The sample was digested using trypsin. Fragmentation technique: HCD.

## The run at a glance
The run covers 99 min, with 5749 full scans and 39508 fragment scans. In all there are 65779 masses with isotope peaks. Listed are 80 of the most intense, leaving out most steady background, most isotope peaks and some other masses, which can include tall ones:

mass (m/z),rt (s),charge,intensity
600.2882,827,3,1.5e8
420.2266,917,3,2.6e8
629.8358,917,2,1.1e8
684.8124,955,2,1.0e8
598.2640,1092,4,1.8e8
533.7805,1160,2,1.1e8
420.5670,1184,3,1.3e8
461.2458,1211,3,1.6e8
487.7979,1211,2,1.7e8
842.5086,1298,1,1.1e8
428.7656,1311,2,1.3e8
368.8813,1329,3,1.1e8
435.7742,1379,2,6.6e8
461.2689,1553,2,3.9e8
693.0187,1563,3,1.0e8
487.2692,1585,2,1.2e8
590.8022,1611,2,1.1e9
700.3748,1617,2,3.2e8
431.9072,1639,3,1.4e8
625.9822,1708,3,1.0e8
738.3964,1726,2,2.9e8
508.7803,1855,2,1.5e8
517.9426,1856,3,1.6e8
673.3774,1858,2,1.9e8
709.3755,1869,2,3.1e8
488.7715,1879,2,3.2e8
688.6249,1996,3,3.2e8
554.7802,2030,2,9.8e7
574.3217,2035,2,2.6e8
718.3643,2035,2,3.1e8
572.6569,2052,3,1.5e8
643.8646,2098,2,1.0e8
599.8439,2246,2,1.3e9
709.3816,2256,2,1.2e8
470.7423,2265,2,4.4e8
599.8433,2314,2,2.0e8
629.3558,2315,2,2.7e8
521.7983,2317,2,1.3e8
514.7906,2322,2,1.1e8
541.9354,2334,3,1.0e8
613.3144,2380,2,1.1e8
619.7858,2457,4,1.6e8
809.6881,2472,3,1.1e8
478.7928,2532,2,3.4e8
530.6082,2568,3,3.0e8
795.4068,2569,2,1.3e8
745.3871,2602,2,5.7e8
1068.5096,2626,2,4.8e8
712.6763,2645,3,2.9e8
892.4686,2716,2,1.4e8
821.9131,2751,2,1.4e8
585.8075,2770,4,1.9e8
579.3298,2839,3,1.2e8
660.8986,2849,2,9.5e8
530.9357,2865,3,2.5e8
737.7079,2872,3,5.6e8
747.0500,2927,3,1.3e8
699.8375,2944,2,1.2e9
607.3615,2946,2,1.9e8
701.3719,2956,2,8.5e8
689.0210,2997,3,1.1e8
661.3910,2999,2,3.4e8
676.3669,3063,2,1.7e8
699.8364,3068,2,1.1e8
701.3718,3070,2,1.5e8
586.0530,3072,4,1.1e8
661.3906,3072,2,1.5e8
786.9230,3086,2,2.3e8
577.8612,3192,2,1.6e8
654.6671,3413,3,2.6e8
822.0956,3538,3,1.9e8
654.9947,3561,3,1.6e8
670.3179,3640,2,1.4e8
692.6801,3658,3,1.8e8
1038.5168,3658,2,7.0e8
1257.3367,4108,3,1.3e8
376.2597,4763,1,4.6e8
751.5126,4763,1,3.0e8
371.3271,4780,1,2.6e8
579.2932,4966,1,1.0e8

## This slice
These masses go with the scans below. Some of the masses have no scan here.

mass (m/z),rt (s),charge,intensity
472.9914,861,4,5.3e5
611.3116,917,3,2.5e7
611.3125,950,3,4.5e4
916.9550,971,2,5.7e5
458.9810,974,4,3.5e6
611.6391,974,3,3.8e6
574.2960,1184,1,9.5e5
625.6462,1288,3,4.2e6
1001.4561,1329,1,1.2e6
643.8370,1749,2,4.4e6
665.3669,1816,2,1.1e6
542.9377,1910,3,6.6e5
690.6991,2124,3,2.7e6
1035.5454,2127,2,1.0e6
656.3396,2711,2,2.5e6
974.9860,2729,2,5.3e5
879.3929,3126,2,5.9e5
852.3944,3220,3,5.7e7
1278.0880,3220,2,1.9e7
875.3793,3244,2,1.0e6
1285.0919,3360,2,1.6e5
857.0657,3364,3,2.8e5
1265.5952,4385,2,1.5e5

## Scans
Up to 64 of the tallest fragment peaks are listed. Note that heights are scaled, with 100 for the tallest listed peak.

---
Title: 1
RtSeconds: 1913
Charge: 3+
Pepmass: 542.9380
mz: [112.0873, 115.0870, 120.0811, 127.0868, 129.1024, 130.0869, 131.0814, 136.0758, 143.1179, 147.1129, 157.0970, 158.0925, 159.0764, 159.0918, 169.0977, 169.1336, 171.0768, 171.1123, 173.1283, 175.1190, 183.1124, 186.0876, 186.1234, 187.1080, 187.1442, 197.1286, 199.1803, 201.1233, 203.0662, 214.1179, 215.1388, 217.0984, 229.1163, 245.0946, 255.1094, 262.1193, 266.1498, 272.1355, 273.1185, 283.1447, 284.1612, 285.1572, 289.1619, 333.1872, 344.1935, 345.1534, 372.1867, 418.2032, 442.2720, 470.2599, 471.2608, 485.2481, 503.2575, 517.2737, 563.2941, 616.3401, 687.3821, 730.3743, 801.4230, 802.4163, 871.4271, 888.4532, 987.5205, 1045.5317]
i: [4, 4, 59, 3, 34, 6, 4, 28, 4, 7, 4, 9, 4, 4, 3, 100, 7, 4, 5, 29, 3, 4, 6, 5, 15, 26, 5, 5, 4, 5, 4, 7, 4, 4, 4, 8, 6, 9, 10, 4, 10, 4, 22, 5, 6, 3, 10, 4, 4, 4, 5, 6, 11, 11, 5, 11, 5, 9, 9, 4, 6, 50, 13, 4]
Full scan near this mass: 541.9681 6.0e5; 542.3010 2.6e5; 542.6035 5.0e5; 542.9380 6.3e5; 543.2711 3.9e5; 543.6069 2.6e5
Ranked matches:
#1 [Carbamyl]-VVNFALFPSTSMDR - 0.30
Peak identities: 112.0873 [immonium R-NH3], 115.0870 [a1], 120.0811 [immonium F], 158.0925 [y1-NH3], 175.1190 [y1], 272.1355 [y2-H2O], 273.1185 [y2-NH3], 485.2481 [b4-H2O], 503.2575 [b4], 687.3821 [b6]

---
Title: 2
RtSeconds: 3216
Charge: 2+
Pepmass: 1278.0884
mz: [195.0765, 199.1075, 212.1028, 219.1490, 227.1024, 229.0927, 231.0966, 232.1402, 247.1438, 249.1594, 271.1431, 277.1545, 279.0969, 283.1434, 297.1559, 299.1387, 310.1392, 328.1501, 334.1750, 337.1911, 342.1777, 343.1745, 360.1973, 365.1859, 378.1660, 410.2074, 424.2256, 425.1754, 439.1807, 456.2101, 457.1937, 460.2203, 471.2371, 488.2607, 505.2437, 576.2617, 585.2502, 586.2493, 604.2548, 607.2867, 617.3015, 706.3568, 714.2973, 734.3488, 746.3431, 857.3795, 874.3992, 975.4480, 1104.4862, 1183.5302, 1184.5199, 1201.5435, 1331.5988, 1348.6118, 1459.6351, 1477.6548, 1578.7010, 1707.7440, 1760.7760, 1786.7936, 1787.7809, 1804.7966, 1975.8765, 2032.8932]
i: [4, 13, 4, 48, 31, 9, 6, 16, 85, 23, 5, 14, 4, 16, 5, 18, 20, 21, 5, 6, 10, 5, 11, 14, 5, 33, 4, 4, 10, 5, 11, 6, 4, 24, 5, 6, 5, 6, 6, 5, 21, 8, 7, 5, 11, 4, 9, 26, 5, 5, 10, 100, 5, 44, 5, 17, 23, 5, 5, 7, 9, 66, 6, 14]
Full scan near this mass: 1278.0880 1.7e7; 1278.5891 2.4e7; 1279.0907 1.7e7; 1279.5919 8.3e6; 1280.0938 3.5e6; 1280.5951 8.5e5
Ranked matches:
#1 VFYLGGNPETEFPETQEEQQGR - 0.99
Peak identities: 199.1075 [int(PE-CO)], 212.1028 [int(NP)], 219.1490 [a2], 227.1024 [int(PE)], 229.0927 [int(GGN)], 231.0966 [int(ET)], 232.1402 [y2], 247.1438 [b2], 249.1594 [int(YL-CO)], 277.1545 [int(YL)], 310.1392 [int(PET-H2O)], 328.1501 [int(PET)], 334.1750 [int(YLG)], 342.1777 [int(LGGN)], 343.1745 [y3-NH3], 360.1973 [y3], 378.1660 [int(TEF)], 410.2074 [b3], 424.2256 [int(FYL)], 456.2101 [int(PETQ)], 457.1937 [int(PETE)], 488.2607 [y4], 585.2502 [int(PETQE)], 617.3015 [y5], 714.2973 [int(PETQEE)], 734.3488 [b7-NH3], 746.3431 [y6], 857.3795 [y7-NH3], 874.3992 [y7], 975.4480 [y8], 1104.4862 [y9], 1183.5302 [y10-H2O], 1184.5199 [y10-NH3], 1201.5435 [y10], 1348.6118 [y11], 1459.6351 [y12-H2O], 1477.6548 [y12], 1578.7010 [y13], 1707.7440 [y14], 1786.7936 [y15-H2O], 1787.7809 [y15-NH3], 1804.7966 [y15], 1975.8765 [y17], 2032.8932 [y18]

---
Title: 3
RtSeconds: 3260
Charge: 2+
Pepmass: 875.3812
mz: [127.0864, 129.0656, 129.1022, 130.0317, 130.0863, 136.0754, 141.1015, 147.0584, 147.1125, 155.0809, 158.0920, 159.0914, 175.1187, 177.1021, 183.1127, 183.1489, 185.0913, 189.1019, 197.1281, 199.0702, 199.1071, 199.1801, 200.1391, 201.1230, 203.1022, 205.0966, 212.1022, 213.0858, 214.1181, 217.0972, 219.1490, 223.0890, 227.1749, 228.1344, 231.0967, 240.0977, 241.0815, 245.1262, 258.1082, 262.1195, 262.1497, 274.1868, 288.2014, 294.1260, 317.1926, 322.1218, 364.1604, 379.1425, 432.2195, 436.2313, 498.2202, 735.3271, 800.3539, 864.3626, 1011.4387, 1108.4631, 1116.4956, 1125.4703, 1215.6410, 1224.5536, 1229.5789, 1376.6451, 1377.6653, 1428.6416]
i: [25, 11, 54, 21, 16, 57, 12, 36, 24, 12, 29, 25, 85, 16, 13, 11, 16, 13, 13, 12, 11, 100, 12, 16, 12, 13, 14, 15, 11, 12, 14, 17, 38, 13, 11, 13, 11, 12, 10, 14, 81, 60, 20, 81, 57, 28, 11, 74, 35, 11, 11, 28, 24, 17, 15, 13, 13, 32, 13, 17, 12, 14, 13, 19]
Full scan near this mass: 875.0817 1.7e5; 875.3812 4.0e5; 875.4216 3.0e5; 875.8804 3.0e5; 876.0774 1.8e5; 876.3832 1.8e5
Ranked matches:
#1 C[Propionamide]FGFVNFESTDDAAR - 0.70
Peak identities: 147.0584 [a1], 158.0920 [y1-NH3], 175.1187 [y1], 258.1082 [int(DAA)], 294.1260 [a2], 317.1926 [y3], 322.1218 [b2], 379.1425 [b3], 432.2195 [y4], 735.3271 [y7], 864.3626 [y8], 1011.4387 [y9], 1108.4631 [y10-NH3], 1125.4703 [y10], 1224.5536 [y11], 1428.6416 [y13]

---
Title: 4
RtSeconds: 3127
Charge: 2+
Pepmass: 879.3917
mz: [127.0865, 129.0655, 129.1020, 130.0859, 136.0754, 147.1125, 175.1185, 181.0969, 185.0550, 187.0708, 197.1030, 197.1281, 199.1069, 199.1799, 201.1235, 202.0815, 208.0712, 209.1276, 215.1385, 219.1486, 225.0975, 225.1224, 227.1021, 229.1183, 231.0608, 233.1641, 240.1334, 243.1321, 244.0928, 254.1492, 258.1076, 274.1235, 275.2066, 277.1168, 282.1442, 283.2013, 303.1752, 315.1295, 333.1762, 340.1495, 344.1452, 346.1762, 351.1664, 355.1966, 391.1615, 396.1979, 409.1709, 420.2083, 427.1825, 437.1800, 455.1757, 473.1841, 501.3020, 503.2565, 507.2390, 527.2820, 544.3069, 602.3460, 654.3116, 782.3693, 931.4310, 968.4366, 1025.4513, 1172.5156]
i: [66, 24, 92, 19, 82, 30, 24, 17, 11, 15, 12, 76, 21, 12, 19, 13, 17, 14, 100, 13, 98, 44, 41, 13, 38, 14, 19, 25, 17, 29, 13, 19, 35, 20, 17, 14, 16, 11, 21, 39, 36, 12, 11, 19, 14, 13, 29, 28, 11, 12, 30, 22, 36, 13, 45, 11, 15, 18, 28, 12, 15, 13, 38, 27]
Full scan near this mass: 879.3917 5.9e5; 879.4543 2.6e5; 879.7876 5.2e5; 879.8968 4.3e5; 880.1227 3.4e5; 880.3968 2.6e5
Ranked matches:
#1 EIDDLFGGEQFSSGEK - 0.90
Peak identities: 129.1020 [y1-H2O], 130.0859 [y1-NH3], 147.1125 [y1], 215.1385 [a2], 225.1224 [b2-H2O], 243.1321 [b2], 244.0928 [int(GGE)], 315.1295 [int(GEQ)], 333.1762 [y3], 340.1495 [b3-H2O], 344.1452 [int(IDD)], 391.1615 [int(FGGE)], 420.2083 [y4], 455.1757 [b4-H2O], 473.1841 [b4], 507.2390 [y5], 654.3116 [y6], 782.3693 [y7], 968.4366 [y9], 1025.4513 [y10], 1172.5156 [y11]

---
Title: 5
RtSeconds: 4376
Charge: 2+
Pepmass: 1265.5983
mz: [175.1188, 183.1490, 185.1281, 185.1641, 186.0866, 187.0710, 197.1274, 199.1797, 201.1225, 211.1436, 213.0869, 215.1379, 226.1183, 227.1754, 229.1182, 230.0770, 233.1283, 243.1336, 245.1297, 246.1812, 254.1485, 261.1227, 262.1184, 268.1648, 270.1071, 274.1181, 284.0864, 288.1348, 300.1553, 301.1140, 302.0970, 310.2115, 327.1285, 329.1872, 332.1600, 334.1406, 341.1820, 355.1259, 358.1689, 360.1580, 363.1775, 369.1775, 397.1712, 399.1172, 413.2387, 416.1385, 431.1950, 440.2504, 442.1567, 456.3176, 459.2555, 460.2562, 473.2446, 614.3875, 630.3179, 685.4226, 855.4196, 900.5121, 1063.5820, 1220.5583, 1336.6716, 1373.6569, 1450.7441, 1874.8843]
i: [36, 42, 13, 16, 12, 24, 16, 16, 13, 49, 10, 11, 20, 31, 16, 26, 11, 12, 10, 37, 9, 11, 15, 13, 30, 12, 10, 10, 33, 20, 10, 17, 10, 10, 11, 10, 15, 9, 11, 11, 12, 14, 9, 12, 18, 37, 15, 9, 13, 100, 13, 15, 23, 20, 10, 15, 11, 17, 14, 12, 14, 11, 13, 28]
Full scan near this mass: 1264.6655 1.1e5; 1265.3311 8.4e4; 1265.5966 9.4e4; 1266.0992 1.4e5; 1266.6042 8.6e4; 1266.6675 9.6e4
Ranked matches:
#1 DANDADFANFLSWYSQAGTPIVK - 0.90
Peak identities: 187.0710 [b2], 246.1812 [y2], 284.0864 [b3-NH3], 301.1140 [b3], 302.0970 [int(DAD)], 310.2115 [int(PIV)], 334.1406 [int(ADF)], 358.1689 [int(QAGT)], 399.1172 [b4-NH3], 416.1385 [b4], 456.3176 [y4], 614.3875 [y6], 685.4226 [y7], 900.5121 [y9], 1063.5820 [y10]

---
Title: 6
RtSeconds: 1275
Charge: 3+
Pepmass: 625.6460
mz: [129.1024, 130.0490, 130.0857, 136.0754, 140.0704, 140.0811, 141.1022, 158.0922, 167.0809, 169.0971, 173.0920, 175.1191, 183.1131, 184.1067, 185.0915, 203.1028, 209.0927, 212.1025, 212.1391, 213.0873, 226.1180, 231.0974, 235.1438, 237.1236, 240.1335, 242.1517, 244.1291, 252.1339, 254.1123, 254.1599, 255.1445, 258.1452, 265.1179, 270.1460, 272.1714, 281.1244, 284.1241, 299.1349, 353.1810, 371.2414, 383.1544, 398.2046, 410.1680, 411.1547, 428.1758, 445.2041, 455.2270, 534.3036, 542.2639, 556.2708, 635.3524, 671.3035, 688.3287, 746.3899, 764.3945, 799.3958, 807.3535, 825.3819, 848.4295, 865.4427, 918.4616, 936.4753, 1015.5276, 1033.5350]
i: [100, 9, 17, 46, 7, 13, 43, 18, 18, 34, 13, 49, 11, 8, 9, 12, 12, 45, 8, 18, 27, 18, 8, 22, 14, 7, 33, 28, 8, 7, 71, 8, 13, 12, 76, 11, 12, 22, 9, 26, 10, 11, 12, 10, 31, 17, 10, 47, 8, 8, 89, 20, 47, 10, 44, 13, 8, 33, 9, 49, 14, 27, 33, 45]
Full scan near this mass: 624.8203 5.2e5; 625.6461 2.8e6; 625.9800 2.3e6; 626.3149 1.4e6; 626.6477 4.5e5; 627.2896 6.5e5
Ranked matches: unidentified

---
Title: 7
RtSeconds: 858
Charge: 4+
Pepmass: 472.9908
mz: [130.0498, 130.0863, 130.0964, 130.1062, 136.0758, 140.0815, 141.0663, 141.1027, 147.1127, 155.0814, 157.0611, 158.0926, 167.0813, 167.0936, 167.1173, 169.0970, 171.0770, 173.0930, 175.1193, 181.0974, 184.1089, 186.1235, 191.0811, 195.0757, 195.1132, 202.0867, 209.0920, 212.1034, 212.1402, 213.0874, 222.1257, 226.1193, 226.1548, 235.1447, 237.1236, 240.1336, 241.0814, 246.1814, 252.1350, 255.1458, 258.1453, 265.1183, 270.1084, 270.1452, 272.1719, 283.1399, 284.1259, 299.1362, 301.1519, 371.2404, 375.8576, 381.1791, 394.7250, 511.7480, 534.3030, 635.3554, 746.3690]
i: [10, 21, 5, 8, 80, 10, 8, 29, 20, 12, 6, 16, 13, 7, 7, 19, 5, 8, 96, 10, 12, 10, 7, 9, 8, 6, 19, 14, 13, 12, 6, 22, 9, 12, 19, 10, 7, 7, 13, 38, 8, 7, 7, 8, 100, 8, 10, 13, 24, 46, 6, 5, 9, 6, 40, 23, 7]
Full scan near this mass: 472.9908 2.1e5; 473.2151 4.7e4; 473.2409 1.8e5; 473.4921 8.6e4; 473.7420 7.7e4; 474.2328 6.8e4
Ranked matches:
#1 [Carbamidomethyl]-KDPNSEKPATETYVPR - 0.55
#2 K[Carbamidomethyl]DPNSEKPATETYVPR - 0.15
Same sequence; the site is what is uncertain.
Peak identities, assuming the first: 136.0758 [immonium Y], 141.1027 [int(PA-CO)], 155.0814 [int(AT-H2O)], 158.0926 [y1-NH3], 169.0970 [int(PA)], 173.0930 [int(AT)], 175.1193 [y1], 184.1089 [int(PN-CO)], 186.1235 [b1], 212.1034 [int(PN)], 213.0874 [int(DP)], 226.1548 [int(KP)], 237.1236 [int(TY-CO)], 240.1336 [int(EK-H2O)], 252.1350 [int(PAT-H2O)], 255.1458 [y2-NH3], 258.1453 [int(EK)], 265.1183 [int(TY)], 270.1452 [int(PAT)], 272.1719 [y2], 283.1399 [b2-H2O], 284.1259 [b2-NH3], 299.1362 [int(PNS)], 301.1519 [b2], 371.2404 [y3], 375.8576 [b10^3], 381.1791 [b3-NH3], 534.3030 [y4], 635.3554 [y5], 746.3690 [y13^2]

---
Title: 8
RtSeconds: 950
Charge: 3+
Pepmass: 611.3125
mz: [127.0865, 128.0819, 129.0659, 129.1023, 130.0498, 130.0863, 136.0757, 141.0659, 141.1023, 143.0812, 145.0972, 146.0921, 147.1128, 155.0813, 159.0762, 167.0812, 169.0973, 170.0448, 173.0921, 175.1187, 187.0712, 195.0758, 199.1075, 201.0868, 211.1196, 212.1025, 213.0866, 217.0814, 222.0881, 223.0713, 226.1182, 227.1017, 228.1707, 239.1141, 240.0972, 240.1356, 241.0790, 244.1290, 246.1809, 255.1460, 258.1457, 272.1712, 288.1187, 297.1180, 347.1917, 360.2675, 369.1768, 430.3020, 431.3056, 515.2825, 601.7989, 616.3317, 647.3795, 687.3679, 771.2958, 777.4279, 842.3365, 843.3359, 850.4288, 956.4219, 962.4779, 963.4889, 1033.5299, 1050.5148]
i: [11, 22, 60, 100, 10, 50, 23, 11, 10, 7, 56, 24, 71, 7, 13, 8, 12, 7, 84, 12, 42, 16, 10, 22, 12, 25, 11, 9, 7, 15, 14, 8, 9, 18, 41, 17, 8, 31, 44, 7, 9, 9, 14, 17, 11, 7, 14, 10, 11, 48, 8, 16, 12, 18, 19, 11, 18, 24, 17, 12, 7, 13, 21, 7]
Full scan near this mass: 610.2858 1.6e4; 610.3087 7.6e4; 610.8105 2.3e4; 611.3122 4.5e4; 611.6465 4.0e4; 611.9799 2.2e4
Ranked matches:
#1 KDPNSEKPATETYVPR - 0.90
Peak identities: 136.0757 [immonium Y], 175.1187 [y1], 226.1182 [b2-H2O], 227.1017 [b2-NH3], 244.1290 [b2], 255.1460 [y2-NH3], 272.1712 [y2], 1033.5299 [y9], 1050.5148 [b10-H2O]
Another precursor seems to contribute: TAAEYATPAAEK, charge 2, m/z 611.80; its peaks: 147.1128 [y1], 173.0921 [b2], 347.1917 [y3], 515.2825 [y5], 616.3317 [y6], 687.3679 [y7], 850.4288 [y8]

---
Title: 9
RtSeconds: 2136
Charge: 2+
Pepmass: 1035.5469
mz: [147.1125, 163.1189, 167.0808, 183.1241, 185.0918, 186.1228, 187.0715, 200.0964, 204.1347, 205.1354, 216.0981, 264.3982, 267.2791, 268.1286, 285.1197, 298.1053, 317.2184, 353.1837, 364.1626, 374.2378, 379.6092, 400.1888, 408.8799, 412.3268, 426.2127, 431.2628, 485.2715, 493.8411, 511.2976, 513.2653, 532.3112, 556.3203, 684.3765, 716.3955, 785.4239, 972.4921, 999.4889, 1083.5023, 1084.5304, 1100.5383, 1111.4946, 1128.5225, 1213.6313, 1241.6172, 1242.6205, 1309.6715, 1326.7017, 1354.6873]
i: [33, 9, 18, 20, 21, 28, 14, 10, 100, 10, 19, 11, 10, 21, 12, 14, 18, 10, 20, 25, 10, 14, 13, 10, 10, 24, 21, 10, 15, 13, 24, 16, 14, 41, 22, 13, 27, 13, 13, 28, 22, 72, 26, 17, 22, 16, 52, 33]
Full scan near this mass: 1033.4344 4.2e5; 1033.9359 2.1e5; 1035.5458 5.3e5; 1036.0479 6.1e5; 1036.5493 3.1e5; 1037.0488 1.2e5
Ranked matches:
#1 RASQLQEGEEILPSTGGIGK - 0.99
Peak identities: 147.1125 [y1], 167.0808 [int(PS-H2O)], 185.0918 [int(PS)], 186.1228 [y2-H2O], 187.0715 [int(EG)], 204.1347 [y2], 216.0981 [int(SQ)], 317.2184 [y3], 374.2378 [y4], 426.2127 [b4-NH3], 431.2628 [y5], 513.2653 [int(PSTGGI)], 532.3112 [y6], 556.3203 [b5], 684.3765 [b6], 716.3955 [y8], 999.4889 [b9], 1100.5383 [a10], 1111.4946 [b10-NH3], 1128.5225 [b10], 1241.6172 [b11], 1242.6205 [b11 13C], 1326.7017 [a12], 1354.6873 [b12]

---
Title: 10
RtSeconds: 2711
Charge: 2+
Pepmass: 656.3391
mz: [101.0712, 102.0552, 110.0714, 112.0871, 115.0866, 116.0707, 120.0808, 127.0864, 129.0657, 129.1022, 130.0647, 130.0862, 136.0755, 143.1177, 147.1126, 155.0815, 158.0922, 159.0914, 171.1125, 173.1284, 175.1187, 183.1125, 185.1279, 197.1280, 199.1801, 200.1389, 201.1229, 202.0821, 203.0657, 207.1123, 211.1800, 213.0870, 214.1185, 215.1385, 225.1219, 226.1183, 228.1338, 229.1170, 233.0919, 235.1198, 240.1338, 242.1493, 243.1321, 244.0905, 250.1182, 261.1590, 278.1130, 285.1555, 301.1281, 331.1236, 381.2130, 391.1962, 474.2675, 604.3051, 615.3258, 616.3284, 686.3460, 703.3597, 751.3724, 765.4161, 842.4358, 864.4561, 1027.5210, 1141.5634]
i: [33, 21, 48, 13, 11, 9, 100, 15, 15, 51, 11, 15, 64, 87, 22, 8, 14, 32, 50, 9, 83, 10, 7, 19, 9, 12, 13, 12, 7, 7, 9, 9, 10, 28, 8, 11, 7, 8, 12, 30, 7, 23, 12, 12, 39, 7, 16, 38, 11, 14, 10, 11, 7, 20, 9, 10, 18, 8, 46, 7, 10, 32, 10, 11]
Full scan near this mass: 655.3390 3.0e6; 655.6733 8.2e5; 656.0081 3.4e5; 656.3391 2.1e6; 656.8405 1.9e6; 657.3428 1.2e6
Ranked matches:
#1 AVNYLFSNIDR - 0.99
Peak identities: 112.0871 [immonium R-NH3], 120.0808 [immonium F], 136.0755 [immonium Y], 143.1177 [a2], 158.0922 [y1-NH3], 171.1125 [b2], 175.1187 [y1], 200.1389 [int(NI-CO)], 201.1229 [int(ID-CO)], 202.0821 [int(SN)], 214.1185 [int(VN)], 228.1338 [int(NI)], 229.1170 [int(ID)], 250.1182 [int(NY-CO)], 261.1590 [int(LF)], 278.1130 [int(NY)], 285.1555 [b3], 391.1962 [int(NYL)], 604.3051 [y5], 751.3724 [y6], 864.4561 [y7], 1027.5210 [y8], 1141.5634 [y9]

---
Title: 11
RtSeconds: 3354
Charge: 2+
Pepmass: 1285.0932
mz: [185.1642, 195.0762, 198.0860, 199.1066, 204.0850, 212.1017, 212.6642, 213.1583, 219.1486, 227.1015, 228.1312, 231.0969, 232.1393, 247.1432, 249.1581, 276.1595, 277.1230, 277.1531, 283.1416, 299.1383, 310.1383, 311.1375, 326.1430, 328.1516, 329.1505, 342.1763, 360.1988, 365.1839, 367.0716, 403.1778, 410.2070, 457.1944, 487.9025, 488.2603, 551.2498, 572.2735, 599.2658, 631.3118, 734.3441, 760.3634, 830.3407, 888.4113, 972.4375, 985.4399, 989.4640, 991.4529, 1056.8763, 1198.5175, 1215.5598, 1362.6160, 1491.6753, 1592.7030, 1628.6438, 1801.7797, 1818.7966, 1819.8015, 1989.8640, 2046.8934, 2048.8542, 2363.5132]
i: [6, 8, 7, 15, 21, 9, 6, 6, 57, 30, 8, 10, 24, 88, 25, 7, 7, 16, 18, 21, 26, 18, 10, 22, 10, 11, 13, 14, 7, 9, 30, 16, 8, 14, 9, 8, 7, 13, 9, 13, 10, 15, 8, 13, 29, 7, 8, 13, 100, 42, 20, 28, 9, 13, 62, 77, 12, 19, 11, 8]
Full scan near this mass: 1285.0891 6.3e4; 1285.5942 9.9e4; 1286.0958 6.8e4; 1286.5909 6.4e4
Relative to scan 2, the neutral mass is about 14.01 Da heavier. Recurring here: scan 2's b2, b3, y2, y3 and y4. Shifted by that mass: that scan's y5 to 631.3118, y6 to 760.3634, y7 to 888.4113, y8 to 989.4640, y10 to 1215.5598.
Ranked matches:
#1 VFYLGGNPETEFPETQEE[Methyl]QQGR - 0.90
Peak identities: 199.1066 [int(PE-CO)], 212.1017 [int(NP)], 219.1486 [a2], 227.1015 [int(PE)], 228.1312 [int(LGG)], 231.0969 [int(ET)], 232.1393 [y2], 247.1432 [b2], 249.1581 [int(YL-CO)], 277.1531 [int(YL)], 283.1416 [int(FY-CO)], 310.1383 [int(PET-H2O)], 311.1375 [int(FY)], 326.1430 [int(GGNP)], 328.1516 [int(PET)], 342.1763 [int(LGGN)], 360.1988 [y3], 410.2070 [b3], 457.1944 [int(PETE)], 488.2603 [y4], 631.3118 [y5], 734.3441 [b7-NH3], 760.3634 [y6], 888.4113 [y7], 972.4375 [y8-NH3], 989.4640 [y8], 1198.5175 [y10-NH3], 1215.5598 [y10], 1362.6160 [y11], 1491.6753 [y12], 1592.7030 [y13], 1801.7797 [y15-NH3], 1818.7966 [y15], 1819.8015 [y15 13C], 1989.8640 [y17], 2046.8934 [y18]

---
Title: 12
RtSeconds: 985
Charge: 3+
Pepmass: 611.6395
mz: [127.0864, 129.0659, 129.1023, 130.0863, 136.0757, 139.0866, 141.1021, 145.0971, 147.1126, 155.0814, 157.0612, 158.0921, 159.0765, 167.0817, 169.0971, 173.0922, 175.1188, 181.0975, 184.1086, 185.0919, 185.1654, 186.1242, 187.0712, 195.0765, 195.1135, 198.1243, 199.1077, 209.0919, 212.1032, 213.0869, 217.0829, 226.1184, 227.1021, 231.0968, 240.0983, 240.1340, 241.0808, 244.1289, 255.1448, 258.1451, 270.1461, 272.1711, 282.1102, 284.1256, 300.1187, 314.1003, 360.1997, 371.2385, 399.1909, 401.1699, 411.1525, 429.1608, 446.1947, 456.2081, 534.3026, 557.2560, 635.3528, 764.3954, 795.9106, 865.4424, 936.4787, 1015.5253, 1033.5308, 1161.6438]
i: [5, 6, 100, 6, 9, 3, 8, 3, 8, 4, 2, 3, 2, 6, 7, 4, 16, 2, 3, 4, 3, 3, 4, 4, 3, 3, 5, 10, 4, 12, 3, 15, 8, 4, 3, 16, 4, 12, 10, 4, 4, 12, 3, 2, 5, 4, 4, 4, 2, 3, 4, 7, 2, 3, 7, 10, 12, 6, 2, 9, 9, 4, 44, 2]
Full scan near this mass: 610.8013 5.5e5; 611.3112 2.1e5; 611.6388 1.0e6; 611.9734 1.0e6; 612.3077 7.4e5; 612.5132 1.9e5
Against scan 8, this peptide measures about 0.98 Da heavier. Shared peaks include that scan's b2, y1, y2 and y9.
Ranked matches:
#1 KDPN[Deamidated]SEKPATETYVPR - 0.95
Peak identities: 136.0757 [immonium Y], 158.0921 [y1-NH3], 175.1188 [y1], 186.1242 [y3^2], 226.1184 [b2-H2O], 227.1021 [b2-NH3], 244.1289 [b2], 255.1448 [y2-NH3], 270.1461 [int(PAT)], 272.1711 [y2], 282.1102 [int(PN[Deamidated]S-H2O)], 300.1187 [int(PN[Deamidated]S)], 371.2385 [y3], 429.1608 [int(PN[Deamidated]SE)], 456.2081 [b4], 534.3026 [y4], 557.2560 [int(PN[Deamidated]SEK)], 635.3528 [y5], 764.3954 [y6], 865.4424 [y7], 936.4787 [y8], 1015.5253 [y9-H2O], 1033.5308 [y9]

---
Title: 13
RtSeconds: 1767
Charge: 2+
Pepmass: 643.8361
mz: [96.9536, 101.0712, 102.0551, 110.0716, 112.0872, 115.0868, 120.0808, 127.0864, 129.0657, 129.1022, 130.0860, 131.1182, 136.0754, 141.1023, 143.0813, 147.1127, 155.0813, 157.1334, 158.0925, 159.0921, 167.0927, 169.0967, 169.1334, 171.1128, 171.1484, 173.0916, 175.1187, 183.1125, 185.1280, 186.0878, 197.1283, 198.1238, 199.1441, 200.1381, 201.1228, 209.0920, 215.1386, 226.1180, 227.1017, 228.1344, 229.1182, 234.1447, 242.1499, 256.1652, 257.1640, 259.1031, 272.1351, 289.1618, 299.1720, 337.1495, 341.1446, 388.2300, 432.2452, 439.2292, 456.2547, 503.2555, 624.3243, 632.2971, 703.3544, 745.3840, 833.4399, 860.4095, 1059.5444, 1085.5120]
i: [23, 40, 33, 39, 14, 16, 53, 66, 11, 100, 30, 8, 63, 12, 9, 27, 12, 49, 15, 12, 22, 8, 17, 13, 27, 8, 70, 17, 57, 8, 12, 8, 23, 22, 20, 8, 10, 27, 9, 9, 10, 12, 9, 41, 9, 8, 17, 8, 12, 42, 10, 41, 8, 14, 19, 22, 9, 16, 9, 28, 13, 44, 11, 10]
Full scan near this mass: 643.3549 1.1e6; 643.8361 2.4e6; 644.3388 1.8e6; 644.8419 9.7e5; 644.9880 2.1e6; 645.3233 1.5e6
Ranked matches:
#1 LAAK[Carbamyl]DLEDVNR - 0.85
#2 [Carbamyl]-LAAKDLEDVNR - 0.05
Same sequence; the site is what is uncertain.
Peak identities, assuming the first: 102.0551 [immonium E], 112.0872 [immonium R-NH3], 157.1334 [a2], 158.0925 [y1-NH3], 175.1187 [y1], 185.1280 [b2], 256.1652 [b3], 272.1351 [y2-NH3], 289.1618 [y2], 388.2300 [y3], 503.2555 [y4], 632.2971 [y5], 745.3840 [y6], 860.4095 [y7], 1085.5120 [y9-NH3]

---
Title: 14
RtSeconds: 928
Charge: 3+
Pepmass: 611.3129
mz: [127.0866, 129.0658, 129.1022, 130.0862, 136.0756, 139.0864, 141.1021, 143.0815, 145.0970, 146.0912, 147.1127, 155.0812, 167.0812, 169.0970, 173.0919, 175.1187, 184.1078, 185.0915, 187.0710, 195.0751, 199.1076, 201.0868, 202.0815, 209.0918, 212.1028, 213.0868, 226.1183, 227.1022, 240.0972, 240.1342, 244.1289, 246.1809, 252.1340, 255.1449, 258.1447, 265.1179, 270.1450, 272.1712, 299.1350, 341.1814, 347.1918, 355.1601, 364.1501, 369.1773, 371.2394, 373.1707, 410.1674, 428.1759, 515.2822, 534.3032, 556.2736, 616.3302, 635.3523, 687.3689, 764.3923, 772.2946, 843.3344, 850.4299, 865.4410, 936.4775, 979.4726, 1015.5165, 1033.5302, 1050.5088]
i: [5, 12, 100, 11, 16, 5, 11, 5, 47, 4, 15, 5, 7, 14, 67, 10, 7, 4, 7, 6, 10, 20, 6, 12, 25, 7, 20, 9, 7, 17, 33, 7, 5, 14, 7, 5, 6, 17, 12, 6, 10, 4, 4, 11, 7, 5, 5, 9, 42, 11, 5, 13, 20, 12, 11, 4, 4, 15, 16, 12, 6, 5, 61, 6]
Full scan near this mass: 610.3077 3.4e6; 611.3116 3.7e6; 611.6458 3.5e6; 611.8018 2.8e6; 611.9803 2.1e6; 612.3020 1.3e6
Same precursor as scan 8 and at about the same time. The peaks in common include scan 8's b2, y1, y2 and y9.
Ranked matches:
#1 KDPNSEKPATETYVPR - 0.99
Peak identities: 136.0756 [immonium Y], 175.1187 [y1], 226.1183 [b2-H2O], 227.1022 [b2-NH3], 244.1289 [b2], 252.1340 [int(PAT-H2O)], 255.1449 [y2-NH3], 270.1450 [int(PAT)], 272.1712 [y2], 299.1350 [int(PNS)], 341.1814 [b3], 371.2394 [y3], 428.1759 [int(PNSE)], 534.3032 [y4], 556.2736 [int(PNSEK)], 635.3523 [y5], 764.3923 [y6], 865.4410 [y7], 936.4775 [y8], 1015.5165 [y9-H2O], 1033.5302 [y9]
Another precursor seems to contribute: TAAEYATPAAEK, charge 2, m/z 611.80; its peaks: 147.1127 [y1], 173.0919 [b2], 347.1918 [y3], 373.1707 [b4], 515.2822 [y5], 616.3302 [y6], 687.3689 [y7], 850.4299 [y8], 979.4726 [y9], 1050.5088 [y10]

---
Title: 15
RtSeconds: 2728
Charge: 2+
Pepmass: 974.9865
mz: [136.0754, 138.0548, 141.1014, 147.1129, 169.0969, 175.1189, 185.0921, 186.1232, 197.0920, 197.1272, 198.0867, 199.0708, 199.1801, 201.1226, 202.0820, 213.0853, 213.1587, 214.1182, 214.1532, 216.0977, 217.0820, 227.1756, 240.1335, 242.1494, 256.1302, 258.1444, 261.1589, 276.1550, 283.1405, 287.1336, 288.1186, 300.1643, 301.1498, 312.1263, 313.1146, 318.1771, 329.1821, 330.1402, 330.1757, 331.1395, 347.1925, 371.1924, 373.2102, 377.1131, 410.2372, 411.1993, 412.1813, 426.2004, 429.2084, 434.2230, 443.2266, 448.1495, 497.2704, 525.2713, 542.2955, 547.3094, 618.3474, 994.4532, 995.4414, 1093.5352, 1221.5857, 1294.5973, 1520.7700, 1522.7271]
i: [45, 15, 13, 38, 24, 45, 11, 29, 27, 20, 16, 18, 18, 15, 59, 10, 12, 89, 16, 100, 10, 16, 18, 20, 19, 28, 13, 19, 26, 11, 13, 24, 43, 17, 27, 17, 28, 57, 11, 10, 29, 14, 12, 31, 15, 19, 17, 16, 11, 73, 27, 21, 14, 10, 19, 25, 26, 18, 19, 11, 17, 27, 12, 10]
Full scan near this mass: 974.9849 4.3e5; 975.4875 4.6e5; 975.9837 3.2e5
Ranked matches:
#1 VNSQLISNVC[Carbamidomethyl]TDALSAEK - 0.99
Peak identities: 147.1129 [y1], 186.1232 [a2], 197.0920 [b2-NH3], 198.0867 [int(SQ-H2O)], 199.0708 [int(TD-H2O)], 199.1801 [int(LI-CO)], 201.1226 [int(IS)], 202.0820 [int(NS)], 214.1182 [b2], 214.1532 [int(QL-CO)], 216.0977 [int(SQ)], 217.0820 [int(TD)], 227.1756 [int(LI)], 242.1494 [int(QL)], 258.1444 [y2-H2O], 276.1550 [y2], 283.1405 [b3-H2O], 288.1186 [int(TDA)], 301.1498 [b3], 329.1821 [y3-H2O], 330.1402 [int(NSQ)], 347.1925 [y3], 377.1131 [int(C[Carbamidomethyl]TD)], 411.1993 [b4-H2O], 412.1813 [b4-NH3], 429.2084 [b4], 434.2230 [y4], 443.2266 [int(NSQL)], 448.1495 [int(C[Carbamidomethyl]TDA)], 525.2713 [b5-NH3], 542.2955 [b5], 547.3094 [y5], 618.3474 [y6], 994.4532 [y9], 1093.5352 [y10], 1294.5973 [y12], 1520.7700 [y14]

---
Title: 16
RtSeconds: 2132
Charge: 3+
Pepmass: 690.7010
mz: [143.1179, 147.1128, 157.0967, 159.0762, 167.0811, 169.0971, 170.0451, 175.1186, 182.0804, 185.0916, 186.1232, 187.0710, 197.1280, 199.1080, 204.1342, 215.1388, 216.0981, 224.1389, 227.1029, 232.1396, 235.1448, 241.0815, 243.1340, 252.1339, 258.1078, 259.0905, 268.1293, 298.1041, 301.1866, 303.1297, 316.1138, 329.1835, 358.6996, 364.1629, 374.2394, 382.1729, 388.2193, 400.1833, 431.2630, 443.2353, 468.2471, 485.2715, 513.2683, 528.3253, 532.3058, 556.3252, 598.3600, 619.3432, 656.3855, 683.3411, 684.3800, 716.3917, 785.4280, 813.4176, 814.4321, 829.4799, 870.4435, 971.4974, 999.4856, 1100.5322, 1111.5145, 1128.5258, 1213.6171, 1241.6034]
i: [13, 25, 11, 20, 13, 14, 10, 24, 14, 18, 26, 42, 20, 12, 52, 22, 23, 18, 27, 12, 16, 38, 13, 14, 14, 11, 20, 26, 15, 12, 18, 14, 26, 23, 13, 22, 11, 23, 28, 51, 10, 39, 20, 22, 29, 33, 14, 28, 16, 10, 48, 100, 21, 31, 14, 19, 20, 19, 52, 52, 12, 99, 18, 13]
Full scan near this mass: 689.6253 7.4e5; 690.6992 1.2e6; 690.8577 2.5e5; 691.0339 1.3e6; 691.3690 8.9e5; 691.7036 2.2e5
The same neutral mass as scan 9, at another charge and at about the same time. Shared peaks include scan 9's b10, b11, y1, y2, y4, y5, y6 and y8.
Ranked matches:
#1 RASQLQEGEEILPSTGGIGK - 0.99
Peak identities: 147.1128 [y1], 157.0967 [int(PS-CO)], 159.0762 [int(AS)], 167.0811 [int(PS-H2O)], 185.0916 [int(PS)], 186.1232 [y2-H2O], 187.0710 [int(EG)], 204.1342 [y2], 215.1388 [int(EI-CO)], 216.0981 [int(SQ)], 241.0815 [int(EE-H2O)], 243.1340 [int(EI)], 258.1078 [int(QE)], 259.0905 [int(EE)], 298.1041 [int(EGE-H2O)], 303.1297 [int(STGG)], 316.1138 [int(EGE)], 329.1835 [int(SQL)], 358.6996 [y8^2], 374.2394 [y4], 400.1833 [int(PSTGG)], 431.2630 [y5], 443.2353 [b4], 513.2683 [int(PSTGGI)], 528.3253 [a5], 532.3058 [y6], 556.3252 [b5], 619.3432 [y7], 656.3855 [a6], 684.3800 [b6], 716.3917 [y8], 785.4280 [a7], 813.4176 [b7], 814.4321 [y16^2], 829.4799 [y9], 870.4435 [b8], 999.4856 [b9], 1100.5322 [a10], 1111.5145 [b10-NH3], 1128.5258 [b10], 1213.6171 [a11], 1241.6034 [b11]

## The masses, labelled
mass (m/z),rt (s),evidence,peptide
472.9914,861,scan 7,[Carbamidomethyl]-KDPNSEKPATETYVPR (uncertain)
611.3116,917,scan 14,KDPNSEKPATETYVPR
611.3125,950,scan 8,KDPNSEKPATETYVPR
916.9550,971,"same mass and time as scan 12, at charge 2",KDPN[Deamidated]SEKPATETYVPR
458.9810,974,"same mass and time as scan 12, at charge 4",KDPN[Deamidated]SEKPATETYVPR
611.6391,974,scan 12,KDPN[Deamidated]SEKPATETYVPR
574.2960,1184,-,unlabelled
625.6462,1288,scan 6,unlabelled
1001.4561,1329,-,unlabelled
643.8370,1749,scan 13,LAAK[Carbamyl]DLEDVNR (site uncertain)
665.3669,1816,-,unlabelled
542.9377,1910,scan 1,[Carbamyl]-VVNFALFPSTSMDR (only a guess)
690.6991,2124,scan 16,RASQLQEGEEILPSTGGIGK
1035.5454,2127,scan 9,RASQLQEGEEILPSTGGIGK
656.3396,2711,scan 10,AVNYLFSNIDR
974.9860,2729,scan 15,VNSQLISNVC[Carbamidomethyl]TDALSAEK
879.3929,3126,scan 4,EIDDLFGGEQFSSGEK
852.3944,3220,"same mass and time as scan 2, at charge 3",VFYLGGNPETEFPETQEEQQGR
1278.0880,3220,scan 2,VFYLGGNPETEFPETQEEQQGR
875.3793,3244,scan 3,C[Propionamide]FGFVNFESTDDAAR (uncertain)
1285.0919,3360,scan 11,VFYLGGNPETEFPETQEE[Methyl]QQGR
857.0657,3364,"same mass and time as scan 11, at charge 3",VFYLGGNPETEFPETQEE[Methyl]QQGR
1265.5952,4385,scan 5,DANDADFANFLSWYSQAGTPIVK